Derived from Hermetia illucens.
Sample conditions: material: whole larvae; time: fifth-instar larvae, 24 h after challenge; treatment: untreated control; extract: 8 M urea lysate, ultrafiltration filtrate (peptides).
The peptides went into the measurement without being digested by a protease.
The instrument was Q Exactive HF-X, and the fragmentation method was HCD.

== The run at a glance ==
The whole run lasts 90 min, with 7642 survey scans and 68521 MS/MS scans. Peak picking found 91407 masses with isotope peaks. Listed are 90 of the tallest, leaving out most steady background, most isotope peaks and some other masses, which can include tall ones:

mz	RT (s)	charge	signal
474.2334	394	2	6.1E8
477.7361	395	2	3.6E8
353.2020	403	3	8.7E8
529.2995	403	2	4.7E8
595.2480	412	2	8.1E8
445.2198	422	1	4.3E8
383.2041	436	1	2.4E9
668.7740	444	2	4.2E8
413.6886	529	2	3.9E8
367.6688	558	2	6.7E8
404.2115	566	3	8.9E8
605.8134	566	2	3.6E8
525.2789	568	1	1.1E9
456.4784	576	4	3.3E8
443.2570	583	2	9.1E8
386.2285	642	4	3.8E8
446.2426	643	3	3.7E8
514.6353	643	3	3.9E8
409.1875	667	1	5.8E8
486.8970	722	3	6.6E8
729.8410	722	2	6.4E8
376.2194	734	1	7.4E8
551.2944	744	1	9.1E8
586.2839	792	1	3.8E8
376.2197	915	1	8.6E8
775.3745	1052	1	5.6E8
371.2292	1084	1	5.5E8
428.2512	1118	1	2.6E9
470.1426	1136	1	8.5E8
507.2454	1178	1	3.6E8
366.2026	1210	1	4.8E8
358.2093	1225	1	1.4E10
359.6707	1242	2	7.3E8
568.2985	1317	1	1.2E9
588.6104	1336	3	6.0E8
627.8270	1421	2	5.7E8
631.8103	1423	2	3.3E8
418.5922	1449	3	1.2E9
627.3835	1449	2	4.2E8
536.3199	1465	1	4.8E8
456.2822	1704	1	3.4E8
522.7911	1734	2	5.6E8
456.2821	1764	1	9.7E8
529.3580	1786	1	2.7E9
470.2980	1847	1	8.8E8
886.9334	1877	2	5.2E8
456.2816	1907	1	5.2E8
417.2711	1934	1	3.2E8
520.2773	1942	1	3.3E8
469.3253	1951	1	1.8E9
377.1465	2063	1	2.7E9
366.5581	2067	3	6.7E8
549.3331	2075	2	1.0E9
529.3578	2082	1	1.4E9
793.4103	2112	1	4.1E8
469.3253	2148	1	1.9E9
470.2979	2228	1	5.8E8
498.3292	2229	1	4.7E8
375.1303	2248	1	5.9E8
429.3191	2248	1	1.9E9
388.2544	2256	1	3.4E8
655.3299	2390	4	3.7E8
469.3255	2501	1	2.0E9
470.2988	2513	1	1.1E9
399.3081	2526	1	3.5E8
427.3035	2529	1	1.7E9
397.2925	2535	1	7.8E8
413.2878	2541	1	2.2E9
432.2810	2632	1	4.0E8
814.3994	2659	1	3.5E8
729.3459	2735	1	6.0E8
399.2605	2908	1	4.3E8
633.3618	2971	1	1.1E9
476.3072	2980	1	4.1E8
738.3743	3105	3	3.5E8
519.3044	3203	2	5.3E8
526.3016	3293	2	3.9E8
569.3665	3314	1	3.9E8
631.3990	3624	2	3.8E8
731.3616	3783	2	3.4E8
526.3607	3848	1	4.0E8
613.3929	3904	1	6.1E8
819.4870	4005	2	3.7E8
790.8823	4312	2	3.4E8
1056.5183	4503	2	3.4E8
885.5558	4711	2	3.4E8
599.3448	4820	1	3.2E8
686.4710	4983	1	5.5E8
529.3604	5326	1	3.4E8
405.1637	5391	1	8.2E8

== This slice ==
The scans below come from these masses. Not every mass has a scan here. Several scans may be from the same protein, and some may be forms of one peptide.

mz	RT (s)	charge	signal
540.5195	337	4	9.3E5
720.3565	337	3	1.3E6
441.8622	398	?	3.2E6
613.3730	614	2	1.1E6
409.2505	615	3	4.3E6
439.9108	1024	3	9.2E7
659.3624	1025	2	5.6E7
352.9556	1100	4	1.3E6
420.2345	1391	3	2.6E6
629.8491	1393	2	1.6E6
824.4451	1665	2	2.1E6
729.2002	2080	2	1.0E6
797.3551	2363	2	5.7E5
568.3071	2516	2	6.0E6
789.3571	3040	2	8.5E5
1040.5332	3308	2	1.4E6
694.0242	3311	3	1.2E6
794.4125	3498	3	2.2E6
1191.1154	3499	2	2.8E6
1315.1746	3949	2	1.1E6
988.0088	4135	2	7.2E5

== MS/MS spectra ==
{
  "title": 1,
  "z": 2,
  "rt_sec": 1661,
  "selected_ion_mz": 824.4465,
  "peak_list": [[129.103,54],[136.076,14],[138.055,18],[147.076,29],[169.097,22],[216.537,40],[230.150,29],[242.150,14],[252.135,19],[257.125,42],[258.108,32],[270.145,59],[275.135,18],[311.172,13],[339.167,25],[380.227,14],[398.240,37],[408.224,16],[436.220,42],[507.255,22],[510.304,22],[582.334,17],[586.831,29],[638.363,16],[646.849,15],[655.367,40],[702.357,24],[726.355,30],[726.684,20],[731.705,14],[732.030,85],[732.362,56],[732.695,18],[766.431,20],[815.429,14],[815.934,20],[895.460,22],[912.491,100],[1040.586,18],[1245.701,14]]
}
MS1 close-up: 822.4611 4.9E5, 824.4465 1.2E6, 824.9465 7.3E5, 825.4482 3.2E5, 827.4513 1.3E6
Match: [Gln->pyro-Glu]-QNLPATKPIGNKQQQ (99%)
From: Uncharacterized protein (HERILL_LOCUS13415, A0A7R8Z2K6)
Fragment assignments: y_1 = 147.076, y_2 = 275.135, y_6 = 702.357, y_7 = 815.429, y_7(2+) = 408.224, y_8 = 912.491, y_9 = 1040.586, y_12(2+) = 655.367, b_3 = 339.167, b_4 = 436.220, b_5 = 507.255, b_12 = 1245.701, y_2-H2O = 257.125, y_2-NH3 = 258.108, y_8-NH3 = 895.460, y_12-NH3(2+) = 646.849, a_3 = 311.172, parent-NH3(2+) = 815.934, int(PA) = 169.097, int(TK) = 230.150, int(PAT-H2O) = 252.135, int(PAT) = 270.145, int(PATK) = 398.240, int(PIGNK) = 510.304, int(PIGNKQ) = 638.363

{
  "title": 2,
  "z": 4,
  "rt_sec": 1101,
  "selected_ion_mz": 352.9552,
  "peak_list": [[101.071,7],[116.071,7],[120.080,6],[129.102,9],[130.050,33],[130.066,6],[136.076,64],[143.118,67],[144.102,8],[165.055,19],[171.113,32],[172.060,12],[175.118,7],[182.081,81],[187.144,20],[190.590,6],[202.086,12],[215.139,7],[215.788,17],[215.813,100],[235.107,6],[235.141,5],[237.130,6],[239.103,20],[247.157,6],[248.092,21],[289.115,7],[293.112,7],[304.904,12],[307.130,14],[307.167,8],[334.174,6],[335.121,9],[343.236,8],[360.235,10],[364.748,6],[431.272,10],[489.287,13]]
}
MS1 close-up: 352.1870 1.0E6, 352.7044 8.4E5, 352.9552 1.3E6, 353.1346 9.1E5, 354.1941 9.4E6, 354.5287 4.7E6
Match: unknown

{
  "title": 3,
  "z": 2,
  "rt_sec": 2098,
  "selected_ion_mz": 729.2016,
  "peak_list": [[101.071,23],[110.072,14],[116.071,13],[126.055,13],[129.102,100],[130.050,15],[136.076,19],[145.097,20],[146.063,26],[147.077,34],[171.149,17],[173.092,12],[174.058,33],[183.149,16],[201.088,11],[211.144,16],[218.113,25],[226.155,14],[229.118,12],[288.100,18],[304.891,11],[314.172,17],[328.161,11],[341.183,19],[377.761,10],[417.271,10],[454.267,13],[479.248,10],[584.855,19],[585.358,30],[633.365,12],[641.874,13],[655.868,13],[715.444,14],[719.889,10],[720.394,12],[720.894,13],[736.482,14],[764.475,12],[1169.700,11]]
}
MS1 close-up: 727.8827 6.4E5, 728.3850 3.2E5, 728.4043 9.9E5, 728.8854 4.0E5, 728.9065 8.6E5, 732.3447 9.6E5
Match: none found

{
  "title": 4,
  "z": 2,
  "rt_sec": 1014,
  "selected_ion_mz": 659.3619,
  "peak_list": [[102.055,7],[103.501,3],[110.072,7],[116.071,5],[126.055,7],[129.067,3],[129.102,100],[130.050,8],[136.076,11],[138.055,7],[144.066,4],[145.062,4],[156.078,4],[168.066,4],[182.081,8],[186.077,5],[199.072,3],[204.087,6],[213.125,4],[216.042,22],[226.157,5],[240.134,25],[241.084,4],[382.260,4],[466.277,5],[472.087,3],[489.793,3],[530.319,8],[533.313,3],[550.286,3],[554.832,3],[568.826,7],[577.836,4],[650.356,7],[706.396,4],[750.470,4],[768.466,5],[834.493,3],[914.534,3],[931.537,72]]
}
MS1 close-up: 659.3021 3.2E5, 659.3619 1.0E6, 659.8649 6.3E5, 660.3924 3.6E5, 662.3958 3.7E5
Match: [Acetyl]-SEKPKRPLSAY (99%)
From: HMG box domain-containing protein (HERILL_LOCUS10553, A0A7R8UVH8)
Fragment assignments: y_1 = 182.081, y_5 = 550.286, y_6 = 706.396, y_7 = 834.493, y_8 = 931.537, y_8(2+) = 466.277, y_9(2+) = 530.319, b_1 = 130.050, b_8(2+) = 489.793, b_9(2+) = 533.313, b_10(2+) = 568.826, b_2-H2O = 241.084, a_1 = 102.055, parent-H2O(2+) = 650.356, int(PKR) = 382.260, imm. Y = 136.076

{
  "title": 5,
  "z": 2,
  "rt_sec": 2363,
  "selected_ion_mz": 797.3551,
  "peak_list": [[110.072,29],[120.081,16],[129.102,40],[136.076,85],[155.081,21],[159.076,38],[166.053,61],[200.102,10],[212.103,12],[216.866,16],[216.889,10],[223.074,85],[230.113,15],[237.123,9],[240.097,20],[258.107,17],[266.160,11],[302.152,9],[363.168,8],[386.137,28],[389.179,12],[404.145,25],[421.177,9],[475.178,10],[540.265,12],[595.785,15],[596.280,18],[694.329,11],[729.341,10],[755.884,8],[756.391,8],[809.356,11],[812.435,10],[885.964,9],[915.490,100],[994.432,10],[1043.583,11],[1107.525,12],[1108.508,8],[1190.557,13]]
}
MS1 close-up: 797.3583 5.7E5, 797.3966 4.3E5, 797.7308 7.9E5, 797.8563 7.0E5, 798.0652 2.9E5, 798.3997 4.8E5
Match: PGFSPAHDQGLTYGM[Oxidation] (99%)
From: Peptidase S1 domain-containing protein (HERILL_LOCUS11337, A0A7R8Z0H9)
Fragment assignments: y_1 = 166.053, y_2 = 223.074, y_3 = 386.137, b_2 = 155.081, b_3 = 302.152, b_4 = 389.179, b_7 = 694.329, b_8 = 809.356, b_10 = 994.432, b_11 = 1107.525, y_2-CH4SO = 159.076, b_12-H2O = 1190.557, b_12-H2O(2+) = 595.785, b_12-NH3(2+) = 596.280, imm. H = 110.072, imm. F = 120.081, imm. Y = 136.076

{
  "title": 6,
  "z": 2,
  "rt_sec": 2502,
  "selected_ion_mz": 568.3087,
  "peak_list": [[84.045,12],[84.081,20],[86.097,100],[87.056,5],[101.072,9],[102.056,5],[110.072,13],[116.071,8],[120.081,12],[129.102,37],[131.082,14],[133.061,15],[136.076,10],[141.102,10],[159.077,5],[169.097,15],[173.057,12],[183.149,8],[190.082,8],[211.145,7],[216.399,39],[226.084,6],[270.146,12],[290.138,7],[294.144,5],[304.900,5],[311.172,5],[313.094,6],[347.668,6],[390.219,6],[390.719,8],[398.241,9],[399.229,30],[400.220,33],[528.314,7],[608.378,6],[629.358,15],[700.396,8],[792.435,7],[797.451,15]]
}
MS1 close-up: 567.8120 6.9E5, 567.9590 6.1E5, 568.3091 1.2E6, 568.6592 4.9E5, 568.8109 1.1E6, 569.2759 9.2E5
Compared with scan 1, this peptide measures about 512.28 Da lighter. Moved by the same mass, divided by the ion's charge: that scan's y_6 to 190.082 (y_2 here), y_8 to 400.220 (y_4 here), y_9 to 528.314 (y_5 here), y_12(2+) to 399.229 (y_8(2+) here).
Match: [Gln->pyro-Glu]-QNLPATKPIGN (99%)
From: Uncharacterized protein (HERILL_LOCUS13415, A0A7R8Z2K6)
Fragment assignments: y_1 = 133.061, y_2 = 190.082, y_4 = 400.220, y_5 = 528.314, y_6 = 629.358, y_7 = 700.396, y_8 = 797.451, y_8(2+) = 399.229, b_2 = 226.084, y_2-NH3 = 173.057, y_8-H2O(2+) = 390.219, y_8-NH3(2+) = 390.719, a_1 = 84.045, a_3 = 311.172, int(PA-CO) = 141.102, int(PA) = 169.097, int(LP-CO) = 183.149, int(LP) = 211.145, int(PAT) = 270.146, int(PATK) = 398.241, int(PATKPI) = 608.378, imm. K-NH3 = 84.081, imm. L/I = 86.097, imm. N = 87.056, imm. Q = 101.072

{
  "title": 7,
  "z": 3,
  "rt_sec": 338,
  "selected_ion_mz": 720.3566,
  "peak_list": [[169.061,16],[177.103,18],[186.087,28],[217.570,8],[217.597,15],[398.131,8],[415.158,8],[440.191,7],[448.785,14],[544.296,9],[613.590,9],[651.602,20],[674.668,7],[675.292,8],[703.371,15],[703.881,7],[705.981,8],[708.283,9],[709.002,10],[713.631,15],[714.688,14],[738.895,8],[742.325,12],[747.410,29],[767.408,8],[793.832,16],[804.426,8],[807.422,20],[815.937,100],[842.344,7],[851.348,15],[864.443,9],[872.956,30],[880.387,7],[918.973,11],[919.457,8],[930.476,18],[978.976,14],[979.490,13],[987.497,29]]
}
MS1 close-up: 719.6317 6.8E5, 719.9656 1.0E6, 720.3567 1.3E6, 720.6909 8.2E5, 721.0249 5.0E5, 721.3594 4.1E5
Match: GQNDNPQNNQNKRKPNRH (90%)
From: Uncharacterized protein (HERILL_LOCUS13415, A0A7R8Z2K6)
Fragment assignments: y_11(2+) = 703.371, y_12(2+) = 767.408, y_13(2+) = 815.937, y_14(2+) = 872.956, y_15(2+) = 930.476, y_16(2+) = 987.497, b_2 = 186.087, b_4 = 415.158, y_13-NH3(2+) = 807.422, y_14-NH3(2+) = 864.443, y_16-NH3(2+) = 978.976, b_2-NH3 = 169.061, b_4-NH3 = 398.131, parent-NH3(3+) = 714.688

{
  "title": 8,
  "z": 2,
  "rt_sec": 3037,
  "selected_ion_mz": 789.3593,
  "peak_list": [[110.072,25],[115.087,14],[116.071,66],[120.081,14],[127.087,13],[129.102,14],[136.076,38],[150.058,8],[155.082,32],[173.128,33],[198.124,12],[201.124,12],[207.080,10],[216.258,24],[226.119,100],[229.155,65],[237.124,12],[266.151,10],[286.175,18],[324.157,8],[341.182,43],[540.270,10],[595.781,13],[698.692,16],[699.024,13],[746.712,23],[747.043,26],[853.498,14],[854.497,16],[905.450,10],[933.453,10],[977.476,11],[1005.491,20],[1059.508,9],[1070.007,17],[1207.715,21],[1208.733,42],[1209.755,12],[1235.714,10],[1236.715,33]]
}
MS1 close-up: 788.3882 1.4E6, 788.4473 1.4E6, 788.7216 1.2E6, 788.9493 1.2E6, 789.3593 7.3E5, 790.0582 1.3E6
Match: PGFSPAHDQGLTYGM (45%)
From: Peptidase S1 domain-containing protein (HERILL_LOCUS11337, A0A7R8Z0H9), if the peptide is right
Fragment assignments: y_1 = 150.058, y_2 = 207.080, b_2 = 155.082, b_12-H2O(2+) = 595.781, a_2 = 127.087, imm. H = 110.072, imm. F = 120.081, imm. Y = 136.076

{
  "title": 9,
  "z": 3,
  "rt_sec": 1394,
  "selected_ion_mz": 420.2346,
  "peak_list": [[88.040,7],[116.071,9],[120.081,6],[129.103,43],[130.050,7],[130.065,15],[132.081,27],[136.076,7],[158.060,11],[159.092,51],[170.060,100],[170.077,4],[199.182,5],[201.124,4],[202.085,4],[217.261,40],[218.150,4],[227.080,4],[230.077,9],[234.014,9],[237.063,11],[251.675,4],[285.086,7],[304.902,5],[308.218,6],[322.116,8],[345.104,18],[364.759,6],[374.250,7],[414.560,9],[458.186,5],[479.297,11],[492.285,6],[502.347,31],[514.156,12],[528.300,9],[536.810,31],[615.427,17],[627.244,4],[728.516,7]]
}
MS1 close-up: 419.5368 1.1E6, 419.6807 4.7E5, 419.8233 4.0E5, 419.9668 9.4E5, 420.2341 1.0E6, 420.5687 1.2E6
Match: WDNDLIKRKA (99%)
From: Uncharacterized protein (HERILL_LOCUS9929, A0A7R8UUB4)
Fragment assignments: y_2 = 218.150, y_3 = 374.250, y_4 = 502.347, y_4(2+) = 251.675, y_5 = 615.427, y_5(2+) = 308.218, y_6 = 728.516, y_6(2+) = 364.759, y_8(2+) = 479.297, y_9(2+) = 536.810, y_2-NH3 = 201.124, y_9-NH3(2+) = 528.300, b_4-NH3 = 514.156, b_5-NH3 = 627.244, parent-NH3(3+) = 414.560, int(DND) = 345.104, int(DNDL) = 458.186, imm. D = 88.040, imm. W = 159.092

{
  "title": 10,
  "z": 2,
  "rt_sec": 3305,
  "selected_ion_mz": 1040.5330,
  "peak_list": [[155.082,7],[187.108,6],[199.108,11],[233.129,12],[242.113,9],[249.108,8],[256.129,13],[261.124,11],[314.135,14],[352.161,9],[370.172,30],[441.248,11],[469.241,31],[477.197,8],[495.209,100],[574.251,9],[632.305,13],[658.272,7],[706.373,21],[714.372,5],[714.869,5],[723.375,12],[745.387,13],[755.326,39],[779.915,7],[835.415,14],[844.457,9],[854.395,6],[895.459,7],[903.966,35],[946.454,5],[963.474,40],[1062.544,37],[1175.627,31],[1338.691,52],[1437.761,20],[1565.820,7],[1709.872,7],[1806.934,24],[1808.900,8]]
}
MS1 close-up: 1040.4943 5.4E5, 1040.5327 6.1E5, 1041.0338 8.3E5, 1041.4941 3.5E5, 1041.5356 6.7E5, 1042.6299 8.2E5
Match: SSVPGSQVYLVQESRTITE (99%)
From: Myosin tail domain-containing protein (HERILL_LOCUS5820, A0A7R8YUI8)
Fragment assignments: y_2 = 249.108, y_6 = 706.373, y_7 = 835.415, y_8 = 963.474, y_9 = 1062.544, y_10 = 1175.627, y_11 = 1338.691, y_12 = 1437.761, y_13 = 1565.820, y_15 = 1709.872, y_16 = 1806.934, y_16(2+) = 903.966, y_8-NH3 = 946.454, y_16-NH3(2+) = 895.459, b_3-H2O = 256.129, int(PG) = 155.082, int(SV) = 187.108, int(PGS) = 242.113, int(PGSQ) = 370.172, int(PGSQV) = 469.241, int(PGSQVY) = 632.305

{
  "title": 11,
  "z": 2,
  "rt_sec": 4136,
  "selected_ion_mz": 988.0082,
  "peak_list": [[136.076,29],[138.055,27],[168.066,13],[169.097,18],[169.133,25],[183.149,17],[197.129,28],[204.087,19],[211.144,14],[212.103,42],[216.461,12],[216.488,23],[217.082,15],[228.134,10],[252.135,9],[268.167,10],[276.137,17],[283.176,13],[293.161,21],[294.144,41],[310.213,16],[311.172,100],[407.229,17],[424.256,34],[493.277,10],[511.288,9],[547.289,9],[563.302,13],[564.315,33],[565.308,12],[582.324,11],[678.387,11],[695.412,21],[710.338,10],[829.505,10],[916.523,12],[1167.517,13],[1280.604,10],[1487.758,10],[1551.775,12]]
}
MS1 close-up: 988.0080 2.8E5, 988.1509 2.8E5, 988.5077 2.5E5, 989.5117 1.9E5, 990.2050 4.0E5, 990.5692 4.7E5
Match: NPVLSALINEDVM[Oxidation]KSIES (99%)
From: Uncharacterized protein (HERILL_LOCUS16218, A0A7R8V8C7)
Fragment assignments: y_5 = 563.302, y_6 = 710.338, y_10 = 1167.517, y_11 = 1280.604, y_14 = 1551.775, b_2 = 212.103, b_3 = 311.172, b_4 = 424.256, b_5 = 511.288, b_6 = 582.324, b_7 = 695.412, y_2-H2O = 217.082, y_14-CH4SO = 1487.758, b_3-H2O = 293.161, b_3-NH3 = 294.144, b_4-NH3 = 407.229, b_5-H2O = 493.277, b_6-H2O = 564.315, b_7-NH3 = 678.387, a_3 = 283.176, int(PV-CO) = 169.133, int(PV) = 197.129, int(IN) = 228.134, int(M[Oxidation]K) = 276.137, int(PVL) = 310.213

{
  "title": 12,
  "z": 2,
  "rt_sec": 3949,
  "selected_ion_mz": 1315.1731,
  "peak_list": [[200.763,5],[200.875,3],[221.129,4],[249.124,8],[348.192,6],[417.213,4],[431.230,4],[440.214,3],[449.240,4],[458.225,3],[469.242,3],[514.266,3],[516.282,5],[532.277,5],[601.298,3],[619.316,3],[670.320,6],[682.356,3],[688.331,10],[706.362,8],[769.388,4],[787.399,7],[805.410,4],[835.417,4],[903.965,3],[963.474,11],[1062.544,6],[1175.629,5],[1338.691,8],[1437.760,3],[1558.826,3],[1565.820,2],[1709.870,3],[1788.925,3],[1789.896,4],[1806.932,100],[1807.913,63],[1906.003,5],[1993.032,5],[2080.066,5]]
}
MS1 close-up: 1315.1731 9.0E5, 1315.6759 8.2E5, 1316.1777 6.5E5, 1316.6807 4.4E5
Compared with scan 10, this peptide measures about 549.28 Da heavier. Shared peaks include that scan's y_9, y_10, y_11, y_12, y_13, y_15, y_16 and y_16(2+).
Match: TFVTTSSVPGSQVYLVQESRTITE (99%)
From: Myosin tail domain-containing protein (HERILL_LOCUS5820, A0A7R8YUI8)
Fragment assignments: y_7 = 835.417, y_8 = 963.474, y_9 = 1062.544, y_10 = 1175.629, y_11 = 1338.691, y_12 = 1437.760, y_13 = 1565.820, y_15 = 1709.870, y_16 = 1806.932, y_16(2+) = 903.965, y_17 = 1906.003, y_18 = 1993.032, y_19 = 2080.066, b_2 = 249.124, b_3 = 348.192, b_4 = 449.240, y_16-H2O = 1788.925, y_16-NH3 = 1789.896, b_4-H2O = 431.230, b_5-H2O = 532.277, b_6-H2O = 619.316, b_8-H2O = 805.410, a_2 = 221.129, int(PGSQV) = 469.242

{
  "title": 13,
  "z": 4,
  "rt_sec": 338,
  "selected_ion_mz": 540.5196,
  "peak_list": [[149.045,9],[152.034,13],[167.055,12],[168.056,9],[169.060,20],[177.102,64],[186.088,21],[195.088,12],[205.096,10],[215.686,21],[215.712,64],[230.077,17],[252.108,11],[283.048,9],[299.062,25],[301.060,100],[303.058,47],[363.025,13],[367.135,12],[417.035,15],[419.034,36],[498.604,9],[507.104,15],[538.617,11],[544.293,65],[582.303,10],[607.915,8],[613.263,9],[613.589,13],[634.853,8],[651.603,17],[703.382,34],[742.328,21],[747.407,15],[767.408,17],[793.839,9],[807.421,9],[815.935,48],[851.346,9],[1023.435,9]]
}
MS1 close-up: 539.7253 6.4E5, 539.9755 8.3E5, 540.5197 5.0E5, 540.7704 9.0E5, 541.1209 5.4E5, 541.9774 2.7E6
The same neutral mass as scan 7, in a different charge state and at about the same time. The peaks in common include scan 7's b_2, y_11(2+), y_12(2+) and y_13(2+).
Match: GQNDNPQNNQNKRKPNRH (90%)
From: Uncharacterized protein (HERILL_LOCUS13415, A0A7R8Z2K6)
Fragment assignments: y_11(2+) = 703.382, y_12(2+) = 767.408, y_13(2+) = 815.935, y_13(3+) = 544.293, y_14(3+) = 582.303, b_2 = 186.088, y_13-NH3(2+) = 807.421, b_2-NH3 = 169.060

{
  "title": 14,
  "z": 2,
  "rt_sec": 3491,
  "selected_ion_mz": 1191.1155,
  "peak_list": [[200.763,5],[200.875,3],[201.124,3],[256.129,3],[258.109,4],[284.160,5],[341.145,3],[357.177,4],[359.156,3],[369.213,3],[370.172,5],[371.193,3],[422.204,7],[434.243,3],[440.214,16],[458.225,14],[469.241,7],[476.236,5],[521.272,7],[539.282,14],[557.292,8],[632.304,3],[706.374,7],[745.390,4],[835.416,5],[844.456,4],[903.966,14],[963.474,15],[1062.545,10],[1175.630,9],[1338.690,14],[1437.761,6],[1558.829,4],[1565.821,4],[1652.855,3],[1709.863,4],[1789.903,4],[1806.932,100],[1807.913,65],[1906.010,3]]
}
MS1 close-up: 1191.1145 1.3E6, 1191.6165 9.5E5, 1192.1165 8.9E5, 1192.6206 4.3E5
Against scan 12, the neutral mass is about 248.12 Da lighter. Recurring here: scan 12's y_10, y_11, y_12, y_13, y_15, y_16, y_16(2+) and y_17. Moved by the same mass: scan 12's b_4 to 201.124 (b_2 here).
Match: VTTSSVPGSQVYLVQESRTITE (99%)
From: Myosin tail domain-containing protein (HERILL_LOCUS5820, A0A7R8YUI8)
Fragment assignments: y_6 = 706.374, y_7 = 835.416, y_8 = 963.474, y_9 = 1062.545, y_10 = 1175.630, y_11 = 1338.690, y_12 = 1437.761, y_13 = 1565.821, y_14 = 1652.855, y_15 = 1709.863, y_16 = 1806.932, y_16(2+) = 903.966, y_17 = 1906.010, b_2 = 201.124, b_5 = 476.236, y_16-NH3 = 1789.903, b_3-H2O = 284.160, b_4-H2O = 371.193, b_5-H2O = 458.225, b_6-H2O = 557.292, int(QE) = 258.109, int(VQE) = 357.177, int(PGSQ) = 370.172, int(PGSQV) = 469.241, int(PGSQVY) = 632.304

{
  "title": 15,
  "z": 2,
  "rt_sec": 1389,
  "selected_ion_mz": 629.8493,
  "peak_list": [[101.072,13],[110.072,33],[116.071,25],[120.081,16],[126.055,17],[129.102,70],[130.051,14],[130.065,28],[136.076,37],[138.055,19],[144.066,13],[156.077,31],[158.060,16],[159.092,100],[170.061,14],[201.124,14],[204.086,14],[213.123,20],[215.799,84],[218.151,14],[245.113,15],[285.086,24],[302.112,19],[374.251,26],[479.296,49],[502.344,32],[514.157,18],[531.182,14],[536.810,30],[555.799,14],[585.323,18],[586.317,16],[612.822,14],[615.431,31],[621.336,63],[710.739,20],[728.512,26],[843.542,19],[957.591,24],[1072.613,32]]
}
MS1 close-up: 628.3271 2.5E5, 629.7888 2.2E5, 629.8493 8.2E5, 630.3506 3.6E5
The same neutral mass as scan 9, in a different charge state and at about the same time. The peaks in common include scan 9's y_2, y_3, y_4, y_5, y_6, y_8(2+) and y_9(2+).
Match: WDNDLIKRKA (99%)
From: Uncharacterized protein (HERILL_LOCUS9929, A0A7R8UUB4)
Fragment assignments: y_2 = 218.151, y_3 = 374.251, y_4 = 502.344, y_5 = 615.431, y_6 = 728.512, y_7 = 843.542, y_8 = 957.591, y_8(2+) = 479.296, y_9 = 1072.613, y_9(2+) = 536.810, b_2 = 302.112, b_4 = 531.182, b_9(2+) = 585.323, y_2-NH3 = 201.124, b_4-NH3 = 514.157, parent-NH3(2+) = 621.336, imm. W = 159.092

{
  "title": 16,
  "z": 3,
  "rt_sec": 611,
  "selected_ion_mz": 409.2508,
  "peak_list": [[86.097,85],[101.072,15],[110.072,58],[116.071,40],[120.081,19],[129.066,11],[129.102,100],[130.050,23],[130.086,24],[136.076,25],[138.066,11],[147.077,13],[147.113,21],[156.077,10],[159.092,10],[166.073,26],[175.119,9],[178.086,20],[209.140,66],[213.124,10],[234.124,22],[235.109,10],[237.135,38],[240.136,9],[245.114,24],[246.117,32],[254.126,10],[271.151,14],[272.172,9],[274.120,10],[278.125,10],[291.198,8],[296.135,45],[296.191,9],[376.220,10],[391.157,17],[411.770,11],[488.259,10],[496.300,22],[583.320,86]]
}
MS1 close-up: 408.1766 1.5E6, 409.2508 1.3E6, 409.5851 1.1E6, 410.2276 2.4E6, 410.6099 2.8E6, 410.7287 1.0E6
Match: NRPKIQITQK (90%)
From: Uncharacterized protein (HERILL_LOCUS16218, A0A7R8V8C7)
Fragment assignments: y_1 = 147.113, y_3 = 376.220, b_2 = 271.151, b_4 = 496.300, y_1-H2O = 129.102, y_1-NH3 = 130.086, b_2-NH3 = 254.126, b_4-NH3(2+) = 240.136, b_5-H2O(2+) = 296.191, imm. L/I = 86.097, imm. Q = 101.072

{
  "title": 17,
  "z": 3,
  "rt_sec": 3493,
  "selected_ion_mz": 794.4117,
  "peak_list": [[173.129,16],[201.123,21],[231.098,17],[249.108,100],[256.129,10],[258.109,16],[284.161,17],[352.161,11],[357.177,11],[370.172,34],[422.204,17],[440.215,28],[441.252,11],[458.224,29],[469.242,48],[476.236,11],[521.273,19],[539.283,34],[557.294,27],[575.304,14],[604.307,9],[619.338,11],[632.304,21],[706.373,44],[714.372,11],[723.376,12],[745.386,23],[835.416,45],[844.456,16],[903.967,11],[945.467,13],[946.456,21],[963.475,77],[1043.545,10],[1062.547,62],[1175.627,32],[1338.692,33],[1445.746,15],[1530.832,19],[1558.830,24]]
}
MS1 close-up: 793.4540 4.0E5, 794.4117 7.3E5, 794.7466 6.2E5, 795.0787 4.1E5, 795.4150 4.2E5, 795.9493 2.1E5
The same neutral mass as scan 14, in a different charge state and at about the same time. Shared peaks include that scan's b_5, y_6, y_7, y_8, y_9, y_10, y_11 and y_16(2+).
Match: VTTSSVPGSQVYLVQESRTITE (99%)
From: Myosin tail domain-containing protein (HERILL_LOCUS5820, A0A7R8YUI8)
Fragment assignments: y_2 = 249.108, y_5 = 619.338, y_6 = 706.373, y_7 = 835.416, y_8 = 963.475, y_9 = 1062.547, y_10 = 1175.627, y_11 = 1338.692, y_16(2+) = 903.967, b_2 = 201.123, b_5 = 476.236, b_6 = 575.304, b_11 = 1043.545, y_2-H2O = 231.098, y_8-H2O = 945.467, y_8-NH3 = 946.456, b_3-H2O = 284.161, b_5-H2O = 458.224, b_6-H2O = 557.294, a_2 = 173.129, int(QE) = 258.109, int(VQE) = 357.177, int(PGSQ) = 370.172, int(PGSQV) = 469.242, int(PGSQVY) = 632.304

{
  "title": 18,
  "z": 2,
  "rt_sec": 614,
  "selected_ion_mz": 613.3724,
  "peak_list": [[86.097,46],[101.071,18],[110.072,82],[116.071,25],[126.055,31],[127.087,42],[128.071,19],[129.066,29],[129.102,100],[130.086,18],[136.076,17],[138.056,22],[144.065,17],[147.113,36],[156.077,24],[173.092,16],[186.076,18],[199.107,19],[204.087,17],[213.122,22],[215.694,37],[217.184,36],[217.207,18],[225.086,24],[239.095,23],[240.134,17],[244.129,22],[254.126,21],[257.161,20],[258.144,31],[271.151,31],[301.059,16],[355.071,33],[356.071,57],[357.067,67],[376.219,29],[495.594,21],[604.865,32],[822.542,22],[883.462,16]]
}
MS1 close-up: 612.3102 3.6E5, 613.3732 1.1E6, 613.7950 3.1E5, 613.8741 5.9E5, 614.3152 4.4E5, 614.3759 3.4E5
Same neutral mass as scan 16, in a different charge state and at about the same time. Shared peaks include scan 16's b_2, y_1 and y_3.
Match: NRPKIQITQK (90%)
From: Uncharacterized protein (HERILL_LOCUS16218, A0A7R8V8C7)
Fragment assignments: y_1 = 147.113, y_3 = 376.219, b_2 = 271.151, y_1-H2O = 129.102, y_1-NH3 = 130.086, y_2-H2O = 257.161, y_2-NH3 = 258.144, b_2-NH3 = 254.126, parent-NH3(2+) = 604.865, imm. L/I = 86.097, imm. Q = 101.071

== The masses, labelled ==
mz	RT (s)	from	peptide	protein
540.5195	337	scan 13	GQNDNPQNNQNKRKPNRH	Uncharacterized protein (A0A7R8Z2K6)
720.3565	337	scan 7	GQNDNPQNNQNKRKPNRH	Uncharacterized protein (A0A7R8Z2K6)
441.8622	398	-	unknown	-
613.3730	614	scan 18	NRPKIQITQK	Uncharacterized protein (A0A7R8V8C7)
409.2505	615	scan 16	NRPKIQITQK	Uncharacterized protein (A0A7R8V8C7)
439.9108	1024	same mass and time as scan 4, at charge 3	[Acetyl]-SEKPKRPLSAY	HMG box domain-containing protein (A0A7R8UVH8)
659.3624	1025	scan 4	[Acetyl]-SEKPKRPLSAY	HMG box domain-containing protein (A0A7R8UVH8)
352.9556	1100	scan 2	unknown	-
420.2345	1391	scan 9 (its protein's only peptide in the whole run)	WDNDLIKRKA	Uncharacterized protein (A0A7R8UUB4) (rests on one peptide)
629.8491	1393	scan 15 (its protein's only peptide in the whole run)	WDNDLIKRKA	Uncharacterized protein (A0A7R8UUB4) (rests on one peptide)
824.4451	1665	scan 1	[Gln->pyro-Glu]-QNLPATKPIGNKQQQ	Uncharacterized protein (A0A7R8Z2K6)
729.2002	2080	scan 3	unknown	-
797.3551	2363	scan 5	PGFSPAHDQGLTYGM[Oxidation]	Peptidase S1 domain-containing protein (A0A7R8Z0H9)
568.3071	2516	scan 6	[Gln->pyro-Glu]-QNLPATKPIGN	Uncharacterized protein (A0A7R8Z2K6)
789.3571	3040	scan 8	PGFSPAHDQGLTYGM (only a guess)	Peptidase S1 domain-containing protein (A0A7R8Z0H9), if the peptide is right
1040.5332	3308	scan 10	SSVPGSQVYLVQESRTITE	Myosin tail domain-containing protein (A0A7R8YUI8)
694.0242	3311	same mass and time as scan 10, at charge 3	SSVPGSQVYLVQESRTITE	Myosin tail domain-containing protein (A0A7R8YUI8)
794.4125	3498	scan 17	VTTSSVPGSQVYLVQESRTITE	Myosin tail domain-containing protein (A0A7R8YUI8)
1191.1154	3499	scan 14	VTTSSVPGSQVYLVQESRTITE	Myosin tail domain-containing protein (A0A7R8YUI8)
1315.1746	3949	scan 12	TFVTTSSVPGSQVYLVQESRTITE	Myosin tail domain-containing protein (A0A7R8YUI8)
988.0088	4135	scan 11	NPVLSALINEDVM[Oxidation]KSIES	Uncharacterized protein (A0A7R8V8C7)

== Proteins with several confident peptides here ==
- Scans 1, 6, 7 and 13: 3 peptides of Uncharacterized protein (HERILL_LOCUS13415, A0A7R8Z2K6). These scans cover residues 251-265 and 420-437 of its 740 residues.
- Scans 10, 12, 14 and 17: 3 peptides of Myosin tail domain-containing protein (HERILL_LOCUS5820, A0A7R8YUI8). These scans cover residues 605-628 of its 628 residues.
- Scans 11, 16 and 18: 2 peptides of Uncharacterized protein (HERILL_LOCUS16218, A0A7R8V8C7). These scans cover residues 107-124 and 715-724 of its 821 residues.